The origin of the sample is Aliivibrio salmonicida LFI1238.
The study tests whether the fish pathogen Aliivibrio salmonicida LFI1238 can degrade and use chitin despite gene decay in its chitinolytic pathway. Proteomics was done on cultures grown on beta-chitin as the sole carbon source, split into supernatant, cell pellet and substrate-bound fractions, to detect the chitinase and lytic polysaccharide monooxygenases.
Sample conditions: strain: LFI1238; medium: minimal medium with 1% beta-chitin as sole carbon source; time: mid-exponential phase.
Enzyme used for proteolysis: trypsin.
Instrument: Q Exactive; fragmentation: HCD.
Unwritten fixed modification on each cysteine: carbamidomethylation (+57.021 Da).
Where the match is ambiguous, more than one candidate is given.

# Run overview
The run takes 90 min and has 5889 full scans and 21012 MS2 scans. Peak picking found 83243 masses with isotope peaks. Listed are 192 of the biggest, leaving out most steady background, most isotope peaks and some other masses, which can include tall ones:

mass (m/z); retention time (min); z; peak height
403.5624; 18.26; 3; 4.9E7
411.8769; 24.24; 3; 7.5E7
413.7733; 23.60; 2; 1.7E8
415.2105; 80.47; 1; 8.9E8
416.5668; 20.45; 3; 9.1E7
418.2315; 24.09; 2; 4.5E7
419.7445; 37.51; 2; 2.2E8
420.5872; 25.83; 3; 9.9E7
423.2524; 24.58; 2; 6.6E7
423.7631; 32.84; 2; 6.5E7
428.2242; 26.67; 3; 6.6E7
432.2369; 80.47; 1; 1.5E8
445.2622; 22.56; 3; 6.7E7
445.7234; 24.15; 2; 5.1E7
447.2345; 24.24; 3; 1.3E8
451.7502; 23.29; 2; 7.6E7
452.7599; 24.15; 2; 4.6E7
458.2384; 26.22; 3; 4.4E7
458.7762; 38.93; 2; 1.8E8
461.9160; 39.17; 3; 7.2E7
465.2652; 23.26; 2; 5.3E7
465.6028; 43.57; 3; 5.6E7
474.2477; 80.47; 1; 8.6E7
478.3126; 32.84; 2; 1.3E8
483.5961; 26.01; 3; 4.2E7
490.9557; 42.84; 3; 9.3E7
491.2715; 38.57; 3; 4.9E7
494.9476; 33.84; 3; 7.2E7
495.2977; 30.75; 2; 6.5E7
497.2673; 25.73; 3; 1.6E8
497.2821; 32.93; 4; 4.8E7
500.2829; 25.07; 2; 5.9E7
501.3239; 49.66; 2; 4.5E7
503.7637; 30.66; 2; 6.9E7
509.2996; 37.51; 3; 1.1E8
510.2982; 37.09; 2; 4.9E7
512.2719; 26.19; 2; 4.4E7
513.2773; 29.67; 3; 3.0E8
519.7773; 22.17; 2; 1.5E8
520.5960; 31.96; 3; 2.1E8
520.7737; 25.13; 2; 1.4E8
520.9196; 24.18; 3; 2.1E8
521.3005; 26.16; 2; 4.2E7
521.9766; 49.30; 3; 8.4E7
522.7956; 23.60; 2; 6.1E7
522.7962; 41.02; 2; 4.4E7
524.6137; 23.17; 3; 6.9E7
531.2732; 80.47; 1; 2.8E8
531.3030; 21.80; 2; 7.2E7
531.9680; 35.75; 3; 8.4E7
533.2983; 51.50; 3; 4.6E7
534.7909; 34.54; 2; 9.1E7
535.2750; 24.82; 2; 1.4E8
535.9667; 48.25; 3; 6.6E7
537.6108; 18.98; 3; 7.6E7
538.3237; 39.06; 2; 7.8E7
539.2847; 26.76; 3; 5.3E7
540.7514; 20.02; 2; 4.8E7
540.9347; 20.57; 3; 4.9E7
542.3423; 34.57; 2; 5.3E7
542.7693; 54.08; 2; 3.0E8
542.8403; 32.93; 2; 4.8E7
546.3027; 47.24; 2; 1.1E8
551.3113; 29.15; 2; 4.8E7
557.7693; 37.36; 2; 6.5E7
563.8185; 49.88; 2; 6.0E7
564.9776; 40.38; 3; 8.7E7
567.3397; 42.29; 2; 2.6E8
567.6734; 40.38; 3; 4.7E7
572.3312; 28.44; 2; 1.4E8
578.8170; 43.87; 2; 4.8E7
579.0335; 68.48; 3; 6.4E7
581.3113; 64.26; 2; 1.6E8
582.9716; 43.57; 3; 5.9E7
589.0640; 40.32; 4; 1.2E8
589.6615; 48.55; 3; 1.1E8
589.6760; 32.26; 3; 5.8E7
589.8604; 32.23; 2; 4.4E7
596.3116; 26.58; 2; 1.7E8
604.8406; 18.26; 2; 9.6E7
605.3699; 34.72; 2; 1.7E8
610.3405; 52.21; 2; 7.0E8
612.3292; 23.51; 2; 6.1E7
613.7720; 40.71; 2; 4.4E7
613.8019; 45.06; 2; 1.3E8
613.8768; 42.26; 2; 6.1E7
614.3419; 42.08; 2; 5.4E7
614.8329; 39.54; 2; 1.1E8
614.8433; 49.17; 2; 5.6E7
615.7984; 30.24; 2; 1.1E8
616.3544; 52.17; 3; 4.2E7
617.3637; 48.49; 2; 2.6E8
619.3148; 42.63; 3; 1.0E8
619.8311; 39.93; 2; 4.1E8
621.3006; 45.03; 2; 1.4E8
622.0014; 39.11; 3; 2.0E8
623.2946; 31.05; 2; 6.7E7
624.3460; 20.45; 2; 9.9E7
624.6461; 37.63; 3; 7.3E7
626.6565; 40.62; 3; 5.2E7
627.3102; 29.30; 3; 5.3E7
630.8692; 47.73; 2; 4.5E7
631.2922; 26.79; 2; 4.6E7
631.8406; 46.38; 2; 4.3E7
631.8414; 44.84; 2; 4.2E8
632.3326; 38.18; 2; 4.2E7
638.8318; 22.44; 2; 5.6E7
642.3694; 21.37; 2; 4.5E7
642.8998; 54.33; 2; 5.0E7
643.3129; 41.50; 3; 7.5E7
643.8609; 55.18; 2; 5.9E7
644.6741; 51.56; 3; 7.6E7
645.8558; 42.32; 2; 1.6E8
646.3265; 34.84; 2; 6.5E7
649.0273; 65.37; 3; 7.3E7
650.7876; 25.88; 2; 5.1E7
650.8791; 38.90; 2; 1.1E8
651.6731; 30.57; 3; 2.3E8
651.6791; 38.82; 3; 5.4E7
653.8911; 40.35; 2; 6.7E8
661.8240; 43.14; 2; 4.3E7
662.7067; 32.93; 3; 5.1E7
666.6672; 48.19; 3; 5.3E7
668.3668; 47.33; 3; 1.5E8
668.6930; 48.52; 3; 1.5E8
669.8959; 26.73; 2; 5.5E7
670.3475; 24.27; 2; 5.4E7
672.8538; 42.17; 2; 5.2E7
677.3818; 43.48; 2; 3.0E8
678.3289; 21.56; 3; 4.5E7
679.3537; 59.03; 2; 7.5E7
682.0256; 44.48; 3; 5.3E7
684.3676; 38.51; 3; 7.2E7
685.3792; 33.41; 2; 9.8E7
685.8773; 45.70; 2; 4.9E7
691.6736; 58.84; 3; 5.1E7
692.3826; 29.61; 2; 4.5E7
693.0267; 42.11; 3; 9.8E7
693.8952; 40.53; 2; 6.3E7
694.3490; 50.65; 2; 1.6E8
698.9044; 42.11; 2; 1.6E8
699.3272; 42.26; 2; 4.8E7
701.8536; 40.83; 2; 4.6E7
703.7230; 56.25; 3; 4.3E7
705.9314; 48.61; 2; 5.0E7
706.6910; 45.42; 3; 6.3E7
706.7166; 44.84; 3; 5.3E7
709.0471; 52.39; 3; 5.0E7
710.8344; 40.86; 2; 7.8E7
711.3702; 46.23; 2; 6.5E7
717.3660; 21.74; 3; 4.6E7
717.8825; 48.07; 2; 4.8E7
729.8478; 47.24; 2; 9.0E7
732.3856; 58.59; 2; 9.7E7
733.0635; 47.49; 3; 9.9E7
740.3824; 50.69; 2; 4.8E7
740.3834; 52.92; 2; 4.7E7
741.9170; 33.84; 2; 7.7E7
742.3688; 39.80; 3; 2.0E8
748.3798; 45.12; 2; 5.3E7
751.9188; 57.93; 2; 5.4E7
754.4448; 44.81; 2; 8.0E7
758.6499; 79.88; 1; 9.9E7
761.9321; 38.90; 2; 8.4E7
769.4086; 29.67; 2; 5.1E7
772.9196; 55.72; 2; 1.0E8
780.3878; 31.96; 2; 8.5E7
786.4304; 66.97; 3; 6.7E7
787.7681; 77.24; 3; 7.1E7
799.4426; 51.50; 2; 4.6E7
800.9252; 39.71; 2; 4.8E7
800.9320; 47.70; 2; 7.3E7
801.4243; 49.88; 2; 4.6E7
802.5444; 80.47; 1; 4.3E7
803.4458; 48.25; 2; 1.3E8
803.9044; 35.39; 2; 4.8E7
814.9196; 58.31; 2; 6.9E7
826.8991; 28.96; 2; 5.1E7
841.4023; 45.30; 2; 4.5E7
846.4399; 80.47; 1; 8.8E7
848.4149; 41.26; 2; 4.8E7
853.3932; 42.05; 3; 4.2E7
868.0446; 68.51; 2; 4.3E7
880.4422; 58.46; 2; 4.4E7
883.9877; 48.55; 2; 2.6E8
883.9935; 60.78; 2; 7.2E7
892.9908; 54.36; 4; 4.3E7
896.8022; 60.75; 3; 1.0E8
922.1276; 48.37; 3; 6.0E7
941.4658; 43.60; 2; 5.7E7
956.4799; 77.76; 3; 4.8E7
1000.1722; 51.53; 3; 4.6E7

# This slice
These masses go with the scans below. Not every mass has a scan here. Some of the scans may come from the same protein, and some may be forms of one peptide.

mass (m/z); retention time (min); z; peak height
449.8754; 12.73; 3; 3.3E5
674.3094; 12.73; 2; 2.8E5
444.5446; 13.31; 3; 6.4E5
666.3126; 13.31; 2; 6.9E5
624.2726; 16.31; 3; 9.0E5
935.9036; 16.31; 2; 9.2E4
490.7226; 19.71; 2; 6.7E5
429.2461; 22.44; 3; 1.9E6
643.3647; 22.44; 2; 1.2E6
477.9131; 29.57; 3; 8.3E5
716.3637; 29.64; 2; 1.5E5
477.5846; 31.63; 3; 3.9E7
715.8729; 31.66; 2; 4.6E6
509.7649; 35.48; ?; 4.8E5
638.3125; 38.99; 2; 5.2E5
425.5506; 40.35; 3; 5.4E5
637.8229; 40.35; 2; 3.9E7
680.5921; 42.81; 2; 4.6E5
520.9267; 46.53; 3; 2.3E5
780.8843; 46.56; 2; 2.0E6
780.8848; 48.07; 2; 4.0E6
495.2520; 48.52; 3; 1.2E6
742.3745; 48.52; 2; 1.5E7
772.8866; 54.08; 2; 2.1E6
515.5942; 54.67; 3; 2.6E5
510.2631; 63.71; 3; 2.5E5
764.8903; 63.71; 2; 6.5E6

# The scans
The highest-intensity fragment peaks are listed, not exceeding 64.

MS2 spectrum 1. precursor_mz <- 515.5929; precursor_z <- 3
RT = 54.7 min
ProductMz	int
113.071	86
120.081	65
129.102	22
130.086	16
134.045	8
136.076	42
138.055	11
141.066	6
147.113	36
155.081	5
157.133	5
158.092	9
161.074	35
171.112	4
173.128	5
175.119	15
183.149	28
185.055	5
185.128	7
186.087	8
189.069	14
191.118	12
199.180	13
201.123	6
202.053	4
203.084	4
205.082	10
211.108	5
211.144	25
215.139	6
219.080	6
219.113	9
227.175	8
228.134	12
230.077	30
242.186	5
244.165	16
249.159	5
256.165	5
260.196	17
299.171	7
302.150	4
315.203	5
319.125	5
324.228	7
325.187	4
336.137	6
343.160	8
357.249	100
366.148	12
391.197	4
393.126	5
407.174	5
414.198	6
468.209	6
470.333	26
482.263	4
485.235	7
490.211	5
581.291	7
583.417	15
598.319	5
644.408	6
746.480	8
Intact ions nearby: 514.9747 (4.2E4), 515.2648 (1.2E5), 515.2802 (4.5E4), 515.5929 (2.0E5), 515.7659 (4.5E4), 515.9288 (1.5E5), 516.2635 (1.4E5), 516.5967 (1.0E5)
Peaks accounted for: 147.113 -> y1 +K, 260.196 -> y2 +L, 357.249 -> y3 +P, 470.333 -> y4 +L, 583.417 -> y5 +L, 746.480 -> y6 +Y, 189.069 -> b2 +GM, 336.137 -> b3 +F, 407.174 -> b4 +A, 129.102 -> y1-H2O, 130.086 -> y1-NH3, 242.186 -> y2-H2O, 161.074 -> a2, 183.149 -> int(LP-CO), 191.118 -> int(FA-CO), 199.180 -> int(LL-CO), 203.084 -> int(AM), 211.144 -> int(LP), 219.113 -> int(FA), 227.175 -> int(LL), 324.228 -> int(LLP), 391.197 -> int(NYL), 393.126 -> int(MM(+15.99)N), 120.081 -> imm F, 136.076 -> imm Y
Assignment: GMFAMM(+15.99)NYLLPLK
Match probability: 55%
Alternatives: GMFAM(+15.99)MNYLLPLK (45%)
From: Phosphoenolpyruvate carboxykinase (ATP) (pckA, B6EGP7)

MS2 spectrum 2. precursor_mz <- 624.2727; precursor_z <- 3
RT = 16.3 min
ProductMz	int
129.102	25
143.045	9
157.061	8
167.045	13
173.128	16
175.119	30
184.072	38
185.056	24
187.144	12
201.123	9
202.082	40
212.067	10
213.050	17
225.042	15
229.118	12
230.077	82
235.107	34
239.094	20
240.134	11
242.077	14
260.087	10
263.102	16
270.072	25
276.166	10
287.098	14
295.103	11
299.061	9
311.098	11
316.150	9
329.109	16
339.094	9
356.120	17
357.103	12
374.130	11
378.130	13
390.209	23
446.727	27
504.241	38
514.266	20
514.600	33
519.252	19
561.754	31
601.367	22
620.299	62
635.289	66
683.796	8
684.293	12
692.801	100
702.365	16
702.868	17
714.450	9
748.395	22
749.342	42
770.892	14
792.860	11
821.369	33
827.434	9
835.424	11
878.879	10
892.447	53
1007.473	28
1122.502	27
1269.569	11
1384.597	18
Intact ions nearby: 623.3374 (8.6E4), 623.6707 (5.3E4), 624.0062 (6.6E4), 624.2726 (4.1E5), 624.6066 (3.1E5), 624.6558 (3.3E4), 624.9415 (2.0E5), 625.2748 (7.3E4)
Peaks accounted for: 175.119 -> y1 +R, 276.166 -> y2 +T, 390.209 -> y3 +N, 519.252 -> y4 +E, 620.299 -> y5 +T, 748.395 -> y6 +K, 835.424 -> y7 +S, 892.447 -> y8 +G, 446.727 -> y8++, 1007.473 -> y9 +D, 504.241 -> y9++, 1122.502 -> y10 +D, 561.754 -> y10++, 1269.569 -> y11 +F, 635.289 -> y11++, 1384.597 -> y12 +D, 692.801 -> y12++, 749.342 -> y13++ +I, 792.860 -> y14++ +S, 821.369 -> y15++ +G, 878.879 -> y16++ +D, 230.077 -> b2 +ND, 287.098 -> b3 +G, 374.130 -> b4 +S, 683.796 -> y12-H2O++, 684.293 -> y12-NH3++, 212.067 -> b2-H2O, 213.050 -> b2-NH3, 270.072 -> b3-NH3, 356.120 -> b4-H2O, 357.103 -> b4-NH3, 202.082 -> a2, 173.128 -> int(SI-CO), 201.123 -> int(SI), 229.118 -> int(ID), 235.107 -> int(DF-CO), 242.077 -> int(DGS-H2O), 260.087 -> int(DGS), 263.102 -> int(DF), 316.150 -> int(SID), 378.130 -> int(DFD)
Assignment: NDGSIDFDDGSKTENTR
Match probability: 99%
Alternatives: none in contention
From: Phosphoenolpyruvate carboxykinase (ATP) (pckA, B6EGP7)

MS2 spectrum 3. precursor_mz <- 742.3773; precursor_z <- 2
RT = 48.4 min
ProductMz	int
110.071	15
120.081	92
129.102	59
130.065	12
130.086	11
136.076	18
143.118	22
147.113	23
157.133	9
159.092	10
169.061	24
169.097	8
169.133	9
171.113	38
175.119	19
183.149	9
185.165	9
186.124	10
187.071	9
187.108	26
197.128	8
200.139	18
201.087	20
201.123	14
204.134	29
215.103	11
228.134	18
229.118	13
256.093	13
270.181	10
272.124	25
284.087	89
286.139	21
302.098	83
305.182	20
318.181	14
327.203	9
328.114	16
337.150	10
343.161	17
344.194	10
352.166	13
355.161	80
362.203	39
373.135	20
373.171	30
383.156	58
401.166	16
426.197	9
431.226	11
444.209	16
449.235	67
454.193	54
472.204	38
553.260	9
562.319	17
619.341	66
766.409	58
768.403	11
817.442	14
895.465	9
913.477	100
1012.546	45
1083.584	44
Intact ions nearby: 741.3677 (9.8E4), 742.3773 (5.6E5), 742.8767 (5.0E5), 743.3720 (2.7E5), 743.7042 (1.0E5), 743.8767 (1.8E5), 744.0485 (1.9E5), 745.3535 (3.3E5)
Peaks accounted for: 147.113 -> y1 +K, 204.134 -> y2 +G, 305.182 -> y3 +T, 362.203 -> y4 +G, 449.235 -> y5 +S, 562.319 -> y6 +L, 619.341 -> y7 +G, 766.409 -> y8 +F, 913.477 -> y9 +F, 1012.546 -> y10 +V, 1083.584 -> y11 +A, 187.071 -> b2 +EG, 302.098 -> b3 +D, 401.166 -> b4 +V, 472.204 -> b5 +A, 129.102 -> y1-H2O, 130.086 -> y1-NH3, 186.124 -> y2-H2O, 187.108 -> y2-NH3, 344.194 -> y4-H2O, 431.226 -> y5-H2O, 895.465 -> y9-H2O, 169.061 -> b2-H2O, 284.087 -> b3-H2O, 383.156 -> b4-H2O, 454.193 -> b5-H2O, 553.260 -> b6-H2O, 373.171 -> a4, 444.209 -> a5, 143.118 -> int(VA-CO), 171.113 -> int(VA), 201.123 -> int(LS), 215.103 -> int(DV), 270.181 -> int(VAV), 272.124 -> int(GDV), 286.139 -> int(DVA), 318.181 -> int(AVF), 343.161 -> int(GDVA), 352.166 -> int(FFG), 120.081 -> imm F
Assignment: EGDVAVFFGLSGTGK
Match probability: 99%
Alternatives: none in contention
From: Phosphoenolpyruvate carboxykinase (ATP) (pckA, B6EGP7)

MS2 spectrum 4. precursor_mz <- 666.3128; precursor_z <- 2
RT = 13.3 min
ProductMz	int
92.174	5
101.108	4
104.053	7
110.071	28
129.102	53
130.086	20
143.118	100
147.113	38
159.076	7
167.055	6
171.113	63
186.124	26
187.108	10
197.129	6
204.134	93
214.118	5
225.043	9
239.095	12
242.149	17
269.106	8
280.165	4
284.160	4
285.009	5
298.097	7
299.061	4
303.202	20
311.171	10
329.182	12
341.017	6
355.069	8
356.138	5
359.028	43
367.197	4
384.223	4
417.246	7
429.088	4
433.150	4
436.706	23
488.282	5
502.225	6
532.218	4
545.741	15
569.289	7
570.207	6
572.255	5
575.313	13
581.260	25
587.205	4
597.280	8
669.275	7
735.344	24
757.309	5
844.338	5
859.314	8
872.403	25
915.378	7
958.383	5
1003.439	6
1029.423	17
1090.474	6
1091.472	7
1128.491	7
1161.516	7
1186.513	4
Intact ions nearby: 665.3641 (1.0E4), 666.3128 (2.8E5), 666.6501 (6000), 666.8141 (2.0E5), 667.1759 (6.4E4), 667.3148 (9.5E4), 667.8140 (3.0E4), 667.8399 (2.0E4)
Peaks accounted for: 147.113 -> y1 +K, 204.134 -> y2 +G, 303.202 -> y3 +V, 417.246 -> y4 +N, 488.282 -> y5 +A, 575.313 -> y6 +S, 735.344 -> y7 +C, 872.403 -> y8 +H, 436.706 -> y8++, 1003.439 -> y9 +M, 502.225 -> y9++, 1090.474 -> y10 +S, 545.741 -> y10++, 1161.516 -> y11 +A, 581.260 -> y11++, 171.113 -> b2 +GI, 242.149 -> b3 +A, 329.182 -> b4 +S, 597.280 -> b6 +MH, 757.309 -> b7 +C, 844.338 -> b8 +S, 915.378 -> b9 +A, 1029.423 -> b10 +N, 1128.491 -> b11 +V, 129.102 -> y1-H2O, 130.086 -> y1-NH3, 186.124 -> y2-H2O, 187.108 -> y2-NH3, 572.255 -> y11-H2O++, 311.171 -> b4-H2O, 143.118 -> a2, 569.289 -> a6, 159.076 -> int(AS), 214.118 -> int(NV), 269.106 -> int(MH), 298.097 -> int(HC), 356.138 -> int(SMH), 433.150 -> int(CSAN), 101.108 -> imm K, 104.053 -> imm M, 110.071 -> imm H, 1091.472 -> y10 M+1
Assignment: GIASMHCSANVGK
Match probability: 99%
Alternatives: none in contention
From: Phosphoenolpyruvate carboxykinase (ATP) (pckA, B6EGP7)

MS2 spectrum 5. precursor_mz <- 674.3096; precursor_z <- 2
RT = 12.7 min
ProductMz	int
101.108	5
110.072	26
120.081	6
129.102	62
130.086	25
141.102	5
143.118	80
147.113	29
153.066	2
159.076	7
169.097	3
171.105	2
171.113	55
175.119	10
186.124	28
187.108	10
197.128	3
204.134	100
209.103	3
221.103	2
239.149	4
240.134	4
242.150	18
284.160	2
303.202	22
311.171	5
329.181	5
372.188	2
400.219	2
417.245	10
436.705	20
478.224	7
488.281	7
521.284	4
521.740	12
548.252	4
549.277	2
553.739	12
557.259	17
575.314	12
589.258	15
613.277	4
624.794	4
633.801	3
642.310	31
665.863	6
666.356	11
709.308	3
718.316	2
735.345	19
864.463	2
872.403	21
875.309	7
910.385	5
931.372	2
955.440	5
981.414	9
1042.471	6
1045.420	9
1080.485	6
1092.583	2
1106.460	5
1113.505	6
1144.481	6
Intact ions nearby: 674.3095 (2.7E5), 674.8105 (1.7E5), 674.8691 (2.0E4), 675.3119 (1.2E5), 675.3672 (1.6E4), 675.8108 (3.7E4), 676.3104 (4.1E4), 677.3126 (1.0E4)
Relative to scan 4, this peptide measures about 15.99 Da heavier. Recurring here: that scan's y2, y3, y4, y5, y6, y7, y8 and y8++. Moved by the same mass: scan 4's b6 to 613.277, b9 to 931.372, b10 to 1045.420, b11 to 1144.481, y10 to 1106.460.
Peaks accounted for: 147.113 -> y1 +K, 204.134 -> y2 +G, 303.202 -> y3 +V, 417.245 -> y4 +N, 488.281 -> y5 +A, 575.314 -> y6 +S, 735.345 -> y7 +C, 872.403 -> y8 +H, 436.705 -> y8++, 1106.460 -> y10 +SM(+15.99), 553.739 -> y10++, 589.258 -> y11++ +A, 171.113 -> b2 +GI, 242.150 -> b3 +A, 329.181 -> b4 +S, 613.277 -> b6 +M(+15.99)H, 931.372 -> b9 +CSA, 1045.420 -> b10 +N, 1144.481 -> b11 +V, 129.102 -> y1-H2O, 130.086 -> y1-NH3, 186.124 -> y2-H2O, 187.108 -> y2-NH3, 400.219 -> y4-NH3, 718.316 -> y7-NH3, 955.440 -> y9-CH4SO, 1042.471 -> y10-CH4SO, 521.740 -> y10-CH4SO++, 1113.505 -> y11-CH4SO, 557.259 -> y11-CH4SO++, 311.171 -> b4-H2O, 549.277 -> b6-CH4SO, 709.308 -> b7-CH4SO, 981.414 -> b10-CH4SO, 1080.485 -> b11-CH4SO, 143.118 -> a2, 642.310 -> precursor-CH4SO++, 159.076 -> int(AS), 372.188 -> int(SANV), 101.108 -> imm K, 110.072 -> imm H
Assignment: GIASM(+15.99)HCSANVGK
Match probability: 99%
Alternatives: none in contention
From: Phosphoenolpyruvate carboxykinase (ATP) (pckA, B6EGP7)

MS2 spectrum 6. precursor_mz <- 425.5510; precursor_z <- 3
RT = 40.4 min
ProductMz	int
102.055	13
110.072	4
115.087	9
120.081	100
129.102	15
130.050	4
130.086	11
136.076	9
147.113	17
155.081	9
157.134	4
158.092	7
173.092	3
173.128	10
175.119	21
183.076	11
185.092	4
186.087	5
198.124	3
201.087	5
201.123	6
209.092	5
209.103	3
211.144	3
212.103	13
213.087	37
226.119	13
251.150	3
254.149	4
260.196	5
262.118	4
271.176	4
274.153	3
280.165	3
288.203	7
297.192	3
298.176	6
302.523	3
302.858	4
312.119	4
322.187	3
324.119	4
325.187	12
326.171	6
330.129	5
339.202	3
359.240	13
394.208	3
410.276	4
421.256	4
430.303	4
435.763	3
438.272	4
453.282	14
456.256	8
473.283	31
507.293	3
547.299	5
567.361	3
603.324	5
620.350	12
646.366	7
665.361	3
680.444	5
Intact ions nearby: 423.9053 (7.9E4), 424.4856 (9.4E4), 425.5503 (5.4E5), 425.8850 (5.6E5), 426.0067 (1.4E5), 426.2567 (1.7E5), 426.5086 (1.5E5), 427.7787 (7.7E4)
Peaks accounted for: 175.119 -> y1 +R, 288.203 -> y2 +I, 359.240 -> y3 +A, 473.283 -> y4 +N, 620.350 -> y5 +F, 201.087 -> b2 +EA, 330.129 -> b3 +E, 158.092 -> y1-NH3, 271.176 -> y2-NH3, 456.256 -> y4-NH3, 603.324 -> y5-NH3, 183.076 -> b2-H2O, 312.119 -> b3-H2O, 102.055 -> a1, 173.092 -> a2, 185.092 -> int(PD-CO), 186.087 -> int(NA), 213.087 -> int(PD), 262.118 -> int(FN), 326.171 -> int(PDI), 120.081 -> imm F
Assignment: EAEPDIFNAIR
Match probability: 99%
Alternatives: none in contention
From: Phosphoenolpyruvate carboxykinase (ATP) (pckA, B6EGP7)

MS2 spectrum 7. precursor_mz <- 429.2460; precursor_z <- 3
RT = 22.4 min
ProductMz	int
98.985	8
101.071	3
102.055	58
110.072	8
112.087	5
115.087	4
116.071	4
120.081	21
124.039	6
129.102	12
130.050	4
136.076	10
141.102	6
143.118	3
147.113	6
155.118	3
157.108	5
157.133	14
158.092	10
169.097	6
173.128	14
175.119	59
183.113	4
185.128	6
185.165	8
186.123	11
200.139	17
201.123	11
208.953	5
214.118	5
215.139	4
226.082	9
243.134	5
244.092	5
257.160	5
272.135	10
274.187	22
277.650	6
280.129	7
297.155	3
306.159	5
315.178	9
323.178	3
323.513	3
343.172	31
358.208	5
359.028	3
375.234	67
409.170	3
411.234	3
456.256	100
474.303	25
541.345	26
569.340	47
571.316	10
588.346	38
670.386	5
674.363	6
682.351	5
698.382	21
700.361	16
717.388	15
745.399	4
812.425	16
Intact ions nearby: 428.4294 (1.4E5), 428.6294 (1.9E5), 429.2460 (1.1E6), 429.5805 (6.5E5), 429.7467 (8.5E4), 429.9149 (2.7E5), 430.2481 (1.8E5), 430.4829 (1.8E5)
Peaks accounted for: 175.119 -> y1 +R, 274.187 -> y2 +V, 375.234 -> y3 +T, 474.303 -> y4 +V, 588.346 -> y5 +N, 717.388 -> y6 +E, 272.135 -> b2 +RD, 343.172 -> b3 +A, 456.256 -> b4 +L, 569.340 -> b5 +L, 698.382 -> b6 +E, 812.425 -> b7 +N, 157.108 -> y1-H2O, 158.092 -> y1-NH3, 257.160 -> y2-NH3, 358.208 -> y3-NH3, 571.316 -> y5-NH3, 700.361 -> y6-NH3, 315.178 -> a3, 541.345 -> a5, 670.386 -> a6, 157.133 -> int(AL-CO), 173.128 -> int(VT-CO), 183.113 -> int(VT-H2O), 185.128 -> int(AL), 186.123 -> int(NV-CO), 201.123 -> int(VT), 214.118 -> int(NV), 215.139 -> int(LE-CO), 226.082 -> int(EN-H2O), 243.134 -> int(LE), 244.092 -> int(EN), 102.055 -> imm E, 112.087 -> imm R-NH3
Assignment: RDALLENVTVR
Match probability: 99%
Alternatives: none in contention
From: Phosphoenolpyruvate carboxykinase (ATP) (pckA, B6EGP7)

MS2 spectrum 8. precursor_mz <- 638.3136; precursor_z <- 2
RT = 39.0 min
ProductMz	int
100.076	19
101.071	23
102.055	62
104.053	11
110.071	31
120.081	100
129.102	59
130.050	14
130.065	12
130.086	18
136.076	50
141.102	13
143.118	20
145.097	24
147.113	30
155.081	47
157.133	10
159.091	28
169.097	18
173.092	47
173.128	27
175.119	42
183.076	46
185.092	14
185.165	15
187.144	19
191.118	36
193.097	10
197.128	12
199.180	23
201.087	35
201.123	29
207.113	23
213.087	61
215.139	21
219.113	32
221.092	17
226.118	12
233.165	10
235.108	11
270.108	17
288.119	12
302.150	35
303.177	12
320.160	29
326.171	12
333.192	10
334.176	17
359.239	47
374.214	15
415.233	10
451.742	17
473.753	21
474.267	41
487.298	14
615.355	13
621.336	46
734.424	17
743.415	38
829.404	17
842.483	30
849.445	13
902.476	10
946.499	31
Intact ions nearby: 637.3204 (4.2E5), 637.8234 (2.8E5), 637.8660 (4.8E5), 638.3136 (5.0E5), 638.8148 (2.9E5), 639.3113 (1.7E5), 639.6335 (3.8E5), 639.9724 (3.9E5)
Compared with scan 6, the neutral mass is about 0.98 Da heavier. Shared peaks include scan 6's b2, y1 and y3. Moved by the same mass: scan 6's y4 to 474.267, y5 to 621.336.
Peaks accounted for: 175.119 -> y1 +R, 359.239 -> y3 +AI, 474.267 -> y4 +N(+0.98), 621.336 -> y5 +F, 734.424 -> y6 +I, 849.445 -> y7 +D, 946.499 -> y8 +P, 473.753 -> y8++, 201.087 -> b2 +EA, 183.076 -> b2-H2O, 102.055 -> a1, 173.092 -> a2, 326.171 -> int(PDI), 120.081 -> imm F
Assignment: EAEPDIFN(+0.98)AIR
Match probability: 99%
Alternatives: none in contention
From: Phosphoenolpyruvate carboxykinase (ATP) (pckA, B6EGP7)

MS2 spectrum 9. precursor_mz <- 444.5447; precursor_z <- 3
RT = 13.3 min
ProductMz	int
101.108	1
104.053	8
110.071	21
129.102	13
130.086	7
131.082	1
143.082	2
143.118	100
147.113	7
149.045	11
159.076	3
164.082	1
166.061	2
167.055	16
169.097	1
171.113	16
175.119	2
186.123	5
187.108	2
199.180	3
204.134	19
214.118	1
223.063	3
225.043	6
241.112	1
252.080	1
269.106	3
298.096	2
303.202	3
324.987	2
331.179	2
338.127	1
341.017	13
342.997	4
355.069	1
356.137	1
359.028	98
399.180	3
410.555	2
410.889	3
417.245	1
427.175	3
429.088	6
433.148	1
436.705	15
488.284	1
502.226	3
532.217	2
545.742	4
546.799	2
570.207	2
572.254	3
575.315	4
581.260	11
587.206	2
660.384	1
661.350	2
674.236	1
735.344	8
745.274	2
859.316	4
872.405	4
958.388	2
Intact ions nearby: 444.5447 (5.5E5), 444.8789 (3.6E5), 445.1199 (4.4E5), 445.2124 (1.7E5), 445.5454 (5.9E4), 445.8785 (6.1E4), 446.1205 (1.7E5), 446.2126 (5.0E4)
Same neutral mass as scan 4, in a different charge state and at about the same time. Shared peaks include scan 4's y5, y6, y7, y8, y8++, y9++, y10++ and y11++.
Peaks accounted for: 147.113 -> y1 +K, 204.134 -> y2 +G, 303.202 -> y3 +V, 417.245 -> y4 +N, 488.284 -> y5 +A, 575.315 -> y6 +S, 735.344 -> y7 +C, 872.405 -> y8 +H, 436.705 -> y8++, 502.226 -> y9++ +M, 545.742 -> y10++ +S, 581.260 -> y11++ +A, 171.113 -> b2 +GI, 129.102 -> y1-H2O, 130.086 -> y1-NH3, 186.123 -> y2-H2O, 187.108 -> y2-NH3, 572.254 -> y11-H2O++, 143.118 -> a2, 131.082 -> int(AS-CO), 159.076 -> int(AS), 214.118 -> int(NV), 241.112 -> int(MH-CO), 269.106 -> int(MH), 298.096 -> int(HC), 338.127 -> int(SMH-H2O), 356.137 -> int(SMH), 427.175 -> int(ASMH), 433.148 -> int(CSAN), 101.108 -> imm K, 104.053 -> imm M, 110.071 -> imm H
Assignment: GIASMHCSANVGK
Match probability: 99%
Alternatives: none in contention
From: Phosphoenolpyruvate carboxykinase (ATP) (pckA, B6EGP7)

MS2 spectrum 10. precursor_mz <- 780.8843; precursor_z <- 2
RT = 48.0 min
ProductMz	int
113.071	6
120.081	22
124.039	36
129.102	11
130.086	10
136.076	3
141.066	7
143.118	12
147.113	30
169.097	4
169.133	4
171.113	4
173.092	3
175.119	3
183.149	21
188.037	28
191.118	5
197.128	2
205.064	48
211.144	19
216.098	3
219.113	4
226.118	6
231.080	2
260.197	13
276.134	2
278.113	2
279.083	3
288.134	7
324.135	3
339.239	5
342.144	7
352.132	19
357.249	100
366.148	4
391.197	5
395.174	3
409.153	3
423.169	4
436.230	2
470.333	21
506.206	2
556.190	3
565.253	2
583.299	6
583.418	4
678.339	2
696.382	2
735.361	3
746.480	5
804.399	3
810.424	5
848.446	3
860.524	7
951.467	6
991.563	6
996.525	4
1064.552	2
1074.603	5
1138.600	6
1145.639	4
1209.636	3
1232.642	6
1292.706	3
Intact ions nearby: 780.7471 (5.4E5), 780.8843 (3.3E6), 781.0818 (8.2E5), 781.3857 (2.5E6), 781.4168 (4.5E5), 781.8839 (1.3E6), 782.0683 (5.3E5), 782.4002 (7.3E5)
Peaks accounted for: 147.113 -> y1 +K, 260.197 -> y2 +L, 357.249 -> y3 +P, 470.333 -> y4 +L, 583.418 -> y5 +L, 746.480 -> y6 +Y, 860.524 -> y7 +N, 991.563 -> y8 +M, 1138.600 -> y9 +M(+15.99), 1209.636 -> y10 +A, 205.064 -> b2 +GM(+15.99), 352.132 -> b3 +F, 423.169 -> b4 +A, 129.102 -> y1-H2O, 130.086 -> y1-NH3, 339.239 -> y3-H2O, 1074.603 -> y9-CH4SO, 1145.639 -> y10-CH4SO, 1292.706 -> y11-CH4SO, 141.066 -> b2-CH4SO, 288.134 -> b3-CH4SO, 506.206 -> b5-CH4SO, 324.135 -> a3, 395.174 -> a4, 183.149 -> int(LP-CO), 191.118 -> int(FA-CO), 211.144 -> int(LP), 219.113 -> int(FA), 278.113 -> int(NY), 279.083 -> int(M(+15.99)M), 366.148 -> int(M(+15.99)FA), 391.197 -> int(NYL), 409.153 -> int(MNY), 556.190 -> int(M(+15.99)MNY), 120.081 -> imm F, 136.076 -> imm Y
Assignment: GM(+15.99)FAM(+15.99)MNYLLPLK
Match probability: 98%
Alternatives: none in contention
From: Phosphoenolpyruvate carboxykinase (ATP) (pckA, B6EGP7)

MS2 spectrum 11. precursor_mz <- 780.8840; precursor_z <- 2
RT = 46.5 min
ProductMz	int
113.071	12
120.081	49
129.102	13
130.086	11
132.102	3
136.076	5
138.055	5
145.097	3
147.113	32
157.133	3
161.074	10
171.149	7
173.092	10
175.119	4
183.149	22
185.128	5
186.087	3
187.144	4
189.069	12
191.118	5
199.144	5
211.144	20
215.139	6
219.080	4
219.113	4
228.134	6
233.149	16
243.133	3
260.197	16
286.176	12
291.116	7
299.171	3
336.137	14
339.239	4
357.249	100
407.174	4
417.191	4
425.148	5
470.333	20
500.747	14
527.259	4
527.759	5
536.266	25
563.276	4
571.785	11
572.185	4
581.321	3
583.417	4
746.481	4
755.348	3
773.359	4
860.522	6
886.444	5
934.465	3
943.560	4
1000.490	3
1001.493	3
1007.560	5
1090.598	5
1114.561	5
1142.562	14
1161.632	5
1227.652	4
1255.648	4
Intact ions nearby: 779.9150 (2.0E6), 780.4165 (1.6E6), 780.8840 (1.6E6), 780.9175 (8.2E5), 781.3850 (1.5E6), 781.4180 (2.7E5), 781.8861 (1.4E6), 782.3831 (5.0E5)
The same precursor as scan 10, but 2 min earlier. A modification may sit on another residue here, which would move the fragments between the two sites. The peaks in common include scan 10's y1, y2, y3, y4, y5, y6 and y7.
Peaks accounted for: 147.113 -> y1 +K, 260.197 -> y2 +L, 357.249 -> y3 +P, 470.333 -> y4 +L, 583.417 -> y5 +L, 746.481 -> y6 +Y, 860.522 -> y7 +N, 1007.560 -> y8 +M(+15.99), 189.069 -> b2 +GM, 336.137 -> b3 +F, 407.174 -> b4 +A, 129.102 -> y1-H2O, 130.086 -> y1-NH3, 339.239 -> y3-H2O, 943.560 -> y8-CH4SO, 1090.598 -> y9-CH4SO, 1161.632 -> y10-CH4SO, 161.074 -> a2, 183.149 -> int(LP-CO), 191.118 -> int(FA-CO), 211.144 -> int(LP), 219.080 -> int(AM(+15.99)), 219.113 -> int(FA), 425.148 -> int(M(+15.99)NY), 572.185 -> int(M(+15.99)M(+15.99)NY), 120.081 -> imm F, 136.076 -> imm Y
Assignment: GMFAM(+15.99)M(+15.99)NYLLPLK
Match probability: 99%
Alternatives: none in contention
From: Phosphoenolpyruvate carboxykinase (ATP) (pckA, B6EGP7)
Further peaks fit a co-eluting peptide: EMRPSATLNAALATL, 2+, precursor 779.92. Ions: 132.102 -> y1, 233.149 -> y2, 417.191 -> b3, 773.359 -> b7, 886.444 -> b8, 1000.490 -> b9, 1142.562 -> b11, 1255.648 -> b12

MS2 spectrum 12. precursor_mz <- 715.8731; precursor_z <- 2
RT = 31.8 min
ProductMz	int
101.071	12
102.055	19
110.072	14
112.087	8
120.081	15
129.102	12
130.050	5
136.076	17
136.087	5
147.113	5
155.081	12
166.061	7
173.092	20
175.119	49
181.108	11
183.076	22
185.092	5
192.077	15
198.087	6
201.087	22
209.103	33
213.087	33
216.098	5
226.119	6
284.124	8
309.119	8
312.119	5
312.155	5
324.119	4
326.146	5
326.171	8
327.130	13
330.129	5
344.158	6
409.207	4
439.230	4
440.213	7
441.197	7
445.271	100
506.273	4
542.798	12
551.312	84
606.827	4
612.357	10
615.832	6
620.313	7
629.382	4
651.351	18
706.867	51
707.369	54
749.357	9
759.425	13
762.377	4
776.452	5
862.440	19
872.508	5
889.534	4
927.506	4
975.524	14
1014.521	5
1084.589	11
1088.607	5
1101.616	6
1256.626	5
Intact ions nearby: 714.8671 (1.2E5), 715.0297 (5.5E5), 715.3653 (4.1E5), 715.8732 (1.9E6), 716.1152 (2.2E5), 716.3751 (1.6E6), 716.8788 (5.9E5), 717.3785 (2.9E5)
Against scan 6, this peptide measures about 156.10 Da heavier. Shared peaks include that scan's b2, b3 and y1. Shifted by that mass: that scan's y4 to 629.382 (y5 here), y5 to 776.452 (y6 here).
Peaks accounted for: 175.119 -> y1 +R, 629.382 -> y5, 776.452 -> y6 +F, 889.534 -> y7 +I, 445.271 -> y7++, 1101.616 -> y9 +PD, 551.312 -> y9++, 615.832 -> y10++ +E, 651.351 -> y11++ +A, 201.087 -> b2 +EA, 330.129 -> b3 +E, 1256.626 -> b11, 612.357 -> y5-NH3, 759.425 -> y6-NH3, 872.508 -> y7-NH3, 1084.589 -> y9-NH3, 542.798 -> y9-NH3++, 606.827 -> y10-H2O++, 183.076 -> b2-H2O, 312.119 -> b3-H2O, 102.055 -> a1, 173.092 -> a2, 706.867 -> precursor-H2O++, 185.092 -> int(PD-CO), 213.087 -> int(PD), 326.171 -> int(PDI), 112.087 -> imm R-NH3, 120.081 -> imm F, 707.369 -> precursor-H2O++ M+1
Assignment: EAEPDIFNAIRR
Match probability: 99%
Alternatives: none in contention
From: Phosphoenolpyruvate carboxykinase (ATP) (pckA, B6EGP7)

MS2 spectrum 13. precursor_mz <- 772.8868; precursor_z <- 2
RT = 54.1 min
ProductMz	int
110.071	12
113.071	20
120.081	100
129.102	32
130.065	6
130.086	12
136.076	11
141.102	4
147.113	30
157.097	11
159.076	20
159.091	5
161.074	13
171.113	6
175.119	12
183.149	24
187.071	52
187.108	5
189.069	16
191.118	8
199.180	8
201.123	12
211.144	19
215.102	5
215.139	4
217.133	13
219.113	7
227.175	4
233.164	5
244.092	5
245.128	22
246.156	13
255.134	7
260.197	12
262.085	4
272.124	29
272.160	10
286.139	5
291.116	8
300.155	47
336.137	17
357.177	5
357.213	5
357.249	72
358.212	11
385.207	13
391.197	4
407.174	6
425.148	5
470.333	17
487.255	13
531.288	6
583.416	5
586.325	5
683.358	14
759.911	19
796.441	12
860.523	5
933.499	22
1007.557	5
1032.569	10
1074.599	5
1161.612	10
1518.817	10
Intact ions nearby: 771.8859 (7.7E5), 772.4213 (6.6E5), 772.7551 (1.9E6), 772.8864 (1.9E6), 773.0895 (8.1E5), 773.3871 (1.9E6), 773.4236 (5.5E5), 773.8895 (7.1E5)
Against scan 11, this peptide measures about 15.99 Da lighter. Recurring here: scan 11's b4, y1, y2, y3, y4, y5, y7 and y8.
Peaks accounted for: 147.113 -> y1 +K, 260.197 -> y2 +L, 357.249 -> y3 +P, 470.333 -> y4 +L, 583.416 -> y5 +L, 860.523 -> y7 +NY, 1007.557 -> y8 +M(+15.99), 189.069 -> b2 +GM, 336.137 -> b3 +F, 407.174 -> b4 +A, 129.102 -> y1-H2O, 130.086 -> y1-NH3, 1074.599 -> y9-CH4SO, 161.074 -> a2, 391.197 -> int(NYL), 425.148 -> int(M(+15.99)NY), 120.081 -> imm F, 136.076 -> imm Y
Assignment: GMFAMM(+15.99)NYLLPLK
Match probability: 95%
Alternatives: none in contention
From: Phosphoenolpyruvate carboxykinase (ATP) (pckA, B6EGP7)
Further peaks fit a co-eluting peptide: DALLGVDIPFIEVHLSNVHAR, 3+, precursor 772.42. Ions: 175.119 -> y1, 187.071 -> b2, 246.156 -> y2, 300.155 -> b3, 683.358 -> y6, 796.441 -> y7, 933.499 -> y8, 1032.569 -> y9, 1161.612 -> y10, 1518.817 -> y13

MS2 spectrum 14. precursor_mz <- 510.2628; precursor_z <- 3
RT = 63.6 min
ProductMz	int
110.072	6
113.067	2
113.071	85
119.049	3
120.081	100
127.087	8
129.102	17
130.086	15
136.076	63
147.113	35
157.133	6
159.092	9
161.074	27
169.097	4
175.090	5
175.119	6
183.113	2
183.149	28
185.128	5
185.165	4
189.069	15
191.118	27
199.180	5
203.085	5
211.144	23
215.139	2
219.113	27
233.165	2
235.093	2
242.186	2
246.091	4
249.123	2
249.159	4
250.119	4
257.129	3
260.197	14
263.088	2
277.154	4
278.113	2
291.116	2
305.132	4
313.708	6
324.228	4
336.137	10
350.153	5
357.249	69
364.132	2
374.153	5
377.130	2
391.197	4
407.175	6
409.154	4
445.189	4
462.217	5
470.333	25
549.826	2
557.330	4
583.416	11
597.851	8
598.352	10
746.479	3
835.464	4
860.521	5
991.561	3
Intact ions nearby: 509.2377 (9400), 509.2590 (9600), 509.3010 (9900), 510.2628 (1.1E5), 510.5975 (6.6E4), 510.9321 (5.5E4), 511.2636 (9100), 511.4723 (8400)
Relative to scan 13, the neutral mass is about 15.99 Da lighter. Recurring here: scan 13's b3, b4, y1, y2, y3, y4, y5 and y7. Moved by the same mass: that scan's y8 to 991.561.
Peaks accounted for: 147.113 -> y1 +K, 260.197 -> y2 +L, 357.249 -> y3 +P, 470.333 -> y4 +L, 583.416 -> y5 +L, 746.479 -> y6 +Y, 860.521 -> y7 +N, 991.561 -> y8 +M, 189.069 -> b2 +GM, 336.137 -> b3 +F, 407.175 -> b4 +A, 129.102 -> y1-H2O, 130.086 -> y1-NH3, 242.186 -> y2-H2O, 161.074 -> a2, 175.090 -> int(AM-CO), 183.149 -> int(LP-CO), 191.118 -> int(FA-CO), 203.085 -> int(AM), 211.144 -> int(LP), 219.113 -> int(FA), 235.093 -> int(MM-CO), 246.091 -> int(MN), 249.159 -> int(YL-CO), 250.119 -> int(NY-CO), 263.088 -> int(MM), 277.154 -> int(YL), 278.113 -> int(NY), 324.228 -> int(LLP), 350.153 -> int(MFA), 377.130 -> int(MMN), 391.197 -> int(NYL), 409.154 -> int(MNY), 120.081 -> imm F, 136.076 -> imm Y
Assignment: GMFAMMNYLLPLK
Match probability: 99%
Alternatives: none in contention
From: Phosphoenolpyruvate carboxykinase (ATP) (pckA, B6EGP7)

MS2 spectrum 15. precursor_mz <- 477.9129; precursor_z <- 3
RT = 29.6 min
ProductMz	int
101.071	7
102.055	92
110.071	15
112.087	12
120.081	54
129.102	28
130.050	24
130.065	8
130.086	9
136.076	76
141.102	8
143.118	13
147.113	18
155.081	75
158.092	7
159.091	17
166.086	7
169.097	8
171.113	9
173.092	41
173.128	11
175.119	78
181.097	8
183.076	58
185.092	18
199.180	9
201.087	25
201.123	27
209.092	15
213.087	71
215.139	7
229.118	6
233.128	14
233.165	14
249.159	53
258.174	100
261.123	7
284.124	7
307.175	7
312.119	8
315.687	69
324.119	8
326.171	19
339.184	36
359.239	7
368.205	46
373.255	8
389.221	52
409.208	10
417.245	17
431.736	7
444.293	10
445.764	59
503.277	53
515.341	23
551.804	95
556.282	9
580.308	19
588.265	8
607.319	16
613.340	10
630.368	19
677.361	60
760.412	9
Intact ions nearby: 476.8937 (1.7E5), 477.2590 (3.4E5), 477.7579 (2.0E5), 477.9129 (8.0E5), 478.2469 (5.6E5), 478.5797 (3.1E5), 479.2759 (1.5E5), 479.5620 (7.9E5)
Compared with scan 12, the neutral mass is about 0.99 Da heavier. Shared peaks include that scan's b2 and y1. Shifted by that mass, divided by the ion's charge: scan 12's y5 to 630.368, y7++ to 445.764, y9++ to 551.804.
Peaks accounted for: 175.119 -> y1 +R, 515.341 -> y4 +AIR, 258.174 -> y4++, 630.368 -> y5 +N(+0.98), 315.687 -> y5++, 389.221 -> y6++ +F, 445.764 -> y7++ +I, 503.277 -> y8++ +D, 551.804 -> y9++ +P, 368.205 -> y9+++, 201.087 -> b2 +EA, 158.092 -> y1-NH3, 613.340 -> y5-NH3, 307.175 -> y5-NH3++, 760.412 -> y6-NH3, 607.319 -> y10-H2O++, 183.076 -> b2-H2O, 312.119 -> b3-H2O, 102.055 -> a1, 173.092 -> a2, 185.092 -> int(PD-CO), 201.123 -> int(DI-CO), 213.087 -> int(PD), 229.118 -> int(DI), 326.171 -> int(PDI), 588.265 -> int(PDIFN(+0.98)), 112.087 -> imm R-NH3, 120.081 -> imm F
Assignment: EAEPDIFN(+0.98)AIRR
Match probability: 99%
Alternatives: none in contention
From: Phosphoenolpyruvate carboxykinase (ATP) (pckA, B6EGP7)

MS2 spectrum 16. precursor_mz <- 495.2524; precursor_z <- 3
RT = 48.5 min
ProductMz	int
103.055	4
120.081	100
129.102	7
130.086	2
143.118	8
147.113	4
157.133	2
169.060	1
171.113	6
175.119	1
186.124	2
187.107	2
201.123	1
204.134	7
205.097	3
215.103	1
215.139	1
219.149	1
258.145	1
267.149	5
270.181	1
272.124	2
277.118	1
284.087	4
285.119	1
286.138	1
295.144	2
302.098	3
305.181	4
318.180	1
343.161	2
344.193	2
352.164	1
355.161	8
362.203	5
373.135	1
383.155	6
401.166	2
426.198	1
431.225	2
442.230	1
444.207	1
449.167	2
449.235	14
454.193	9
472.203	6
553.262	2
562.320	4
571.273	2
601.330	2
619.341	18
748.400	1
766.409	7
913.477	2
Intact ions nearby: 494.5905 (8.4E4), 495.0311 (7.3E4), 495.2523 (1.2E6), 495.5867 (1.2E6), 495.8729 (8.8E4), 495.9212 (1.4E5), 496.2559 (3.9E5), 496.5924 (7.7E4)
The same neutral mass as scan 3, in a different charge state and at about the same time. Shared peaks include scan 3's y2, y3, y4, y5, y6, y7, y8 and y9.
Peaks accounted for: 147.113 -> y1 +K, 204.134 -> y2 +G, 305.181 -> y3 +T, 362.203 -> y4 +G, 449.235 -> y5 +S, 562.320 -> y6 +L, 619.341 -> y7 +G, 766.409 -> y8 +F, 913.477 -> y9 +F, 302.098 -> b3 +EGD, 401.166 -> b4 +V, 472.203 -> b5 +A, 571.273 -> b6 +V, 129.102 -> y1-H2O, 130.086 -> y1-NH3, 186.124 -> y2-H2O, 187.107 -> y2-NH3, 344.193 -> y4-H2O, 431.225 -> y5-H2O, 601.330 -> y7-H2O, 748.400 -> y8-H2O, 169.060 -> b2-H2O, 284.087 -> b3-H2O, 383.155 -> b4-H2O, 454.193 -> b5-H2O, 553.262 -> b6-H2O, 444.207 -> a5, 143.118 -> int(VA-CO), 171.113 -> int(VA), 201.123 -> int(LS), 205.097 -> int(FG), 215.103 -> int(DV), 258.145 -> int(GLS), 267.149 -> int(FF-CO), 270.181 -> int(VAV), 272.124 -> int(GDV), 286.138 -> int(DVA), 295.144 -> int(FF), 318.180 -> int(AVF), 343.161 -> int(GDVA), 352.164 -> int(FFG), 120.081 -> imm F
Assignment: EGDVAVFFGLSGTGK
Match probability: 99%
Alternatives: none in contention
From: Phosphoenolpyruvate carboxykinase (ATP) (pckA, B6EGP7)

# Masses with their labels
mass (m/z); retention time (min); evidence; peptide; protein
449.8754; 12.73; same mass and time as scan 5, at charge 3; GIASM(+15.99)HCSANVGK; pckA
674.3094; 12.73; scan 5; GIASM(+15.99)HCSANVGK; pckA
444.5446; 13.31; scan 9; GIASMHCSANVGK; pckA
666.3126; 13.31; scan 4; GIASMHCSANVGK; pckA
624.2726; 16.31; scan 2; NDGSIDFDDGSKTENTR; pckA
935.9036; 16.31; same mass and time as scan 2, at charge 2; NDGSIDFDDGSKTENTR; pckA
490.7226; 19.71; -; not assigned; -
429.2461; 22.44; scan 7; RDALLENVTVR; pckA
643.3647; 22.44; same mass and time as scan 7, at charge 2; RDALLENVTVR; pckA
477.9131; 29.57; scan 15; EAEPDIFN(+0.98)AIRR; pckA
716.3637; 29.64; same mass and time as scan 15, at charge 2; EAEPDIFN(+0.98)AIRR; pckA
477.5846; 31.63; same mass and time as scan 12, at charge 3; EAEPDIFNAIRR; pckA
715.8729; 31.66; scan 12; EAEPDIFNAIRR; pckA
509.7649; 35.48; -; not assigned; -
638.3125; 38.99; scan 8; EAEPDIFN(+0.98)AIR; pckA
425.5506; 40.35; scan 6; EAEPDIFNAIR; pckA
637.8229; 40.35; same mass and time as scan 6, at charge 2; EAEPDIFNAIR; pckA
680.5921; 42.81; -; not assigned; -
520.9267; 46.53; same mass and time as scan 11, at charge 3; GMFAM(+15.99)M(+15.99)NYLLPLK; pckA
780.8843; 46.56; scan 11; GMFAM(+15.99)M(+15.99)NYLLPLK; pckA
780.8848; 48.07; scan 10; GM(+15.99)FAM(+15.99)MNYLLPLK; pckA
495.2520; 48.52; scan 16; EGDVAVFFGLSGTGK; pckA
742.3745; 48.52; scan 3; EGDVAVFFGLSGTGK; pckA
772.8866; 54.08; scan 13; GMFAMM(+15.99)NYLLPLK; pckA
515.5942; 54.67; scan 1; GMFAMM(+15.99)NYLLPLK (site uncertain); pckA
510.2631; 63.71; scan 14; GMFAMMNYLLPLK; pckA
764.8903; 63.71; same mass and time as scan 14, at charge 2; GMFAMMNYLLPLK; pckA

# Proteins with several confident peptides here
- Scans 1, 2, 3, 4, 5, 6, 7, 8, 9, 10, 11, 12, 13, 14, 15 and 16: 7 peptides of Phosphoenolpyruvate carboxykinase (ATP) (pckA, B6EGP7). These scans cover residues 214-254 and 295-333 of its 541 residues.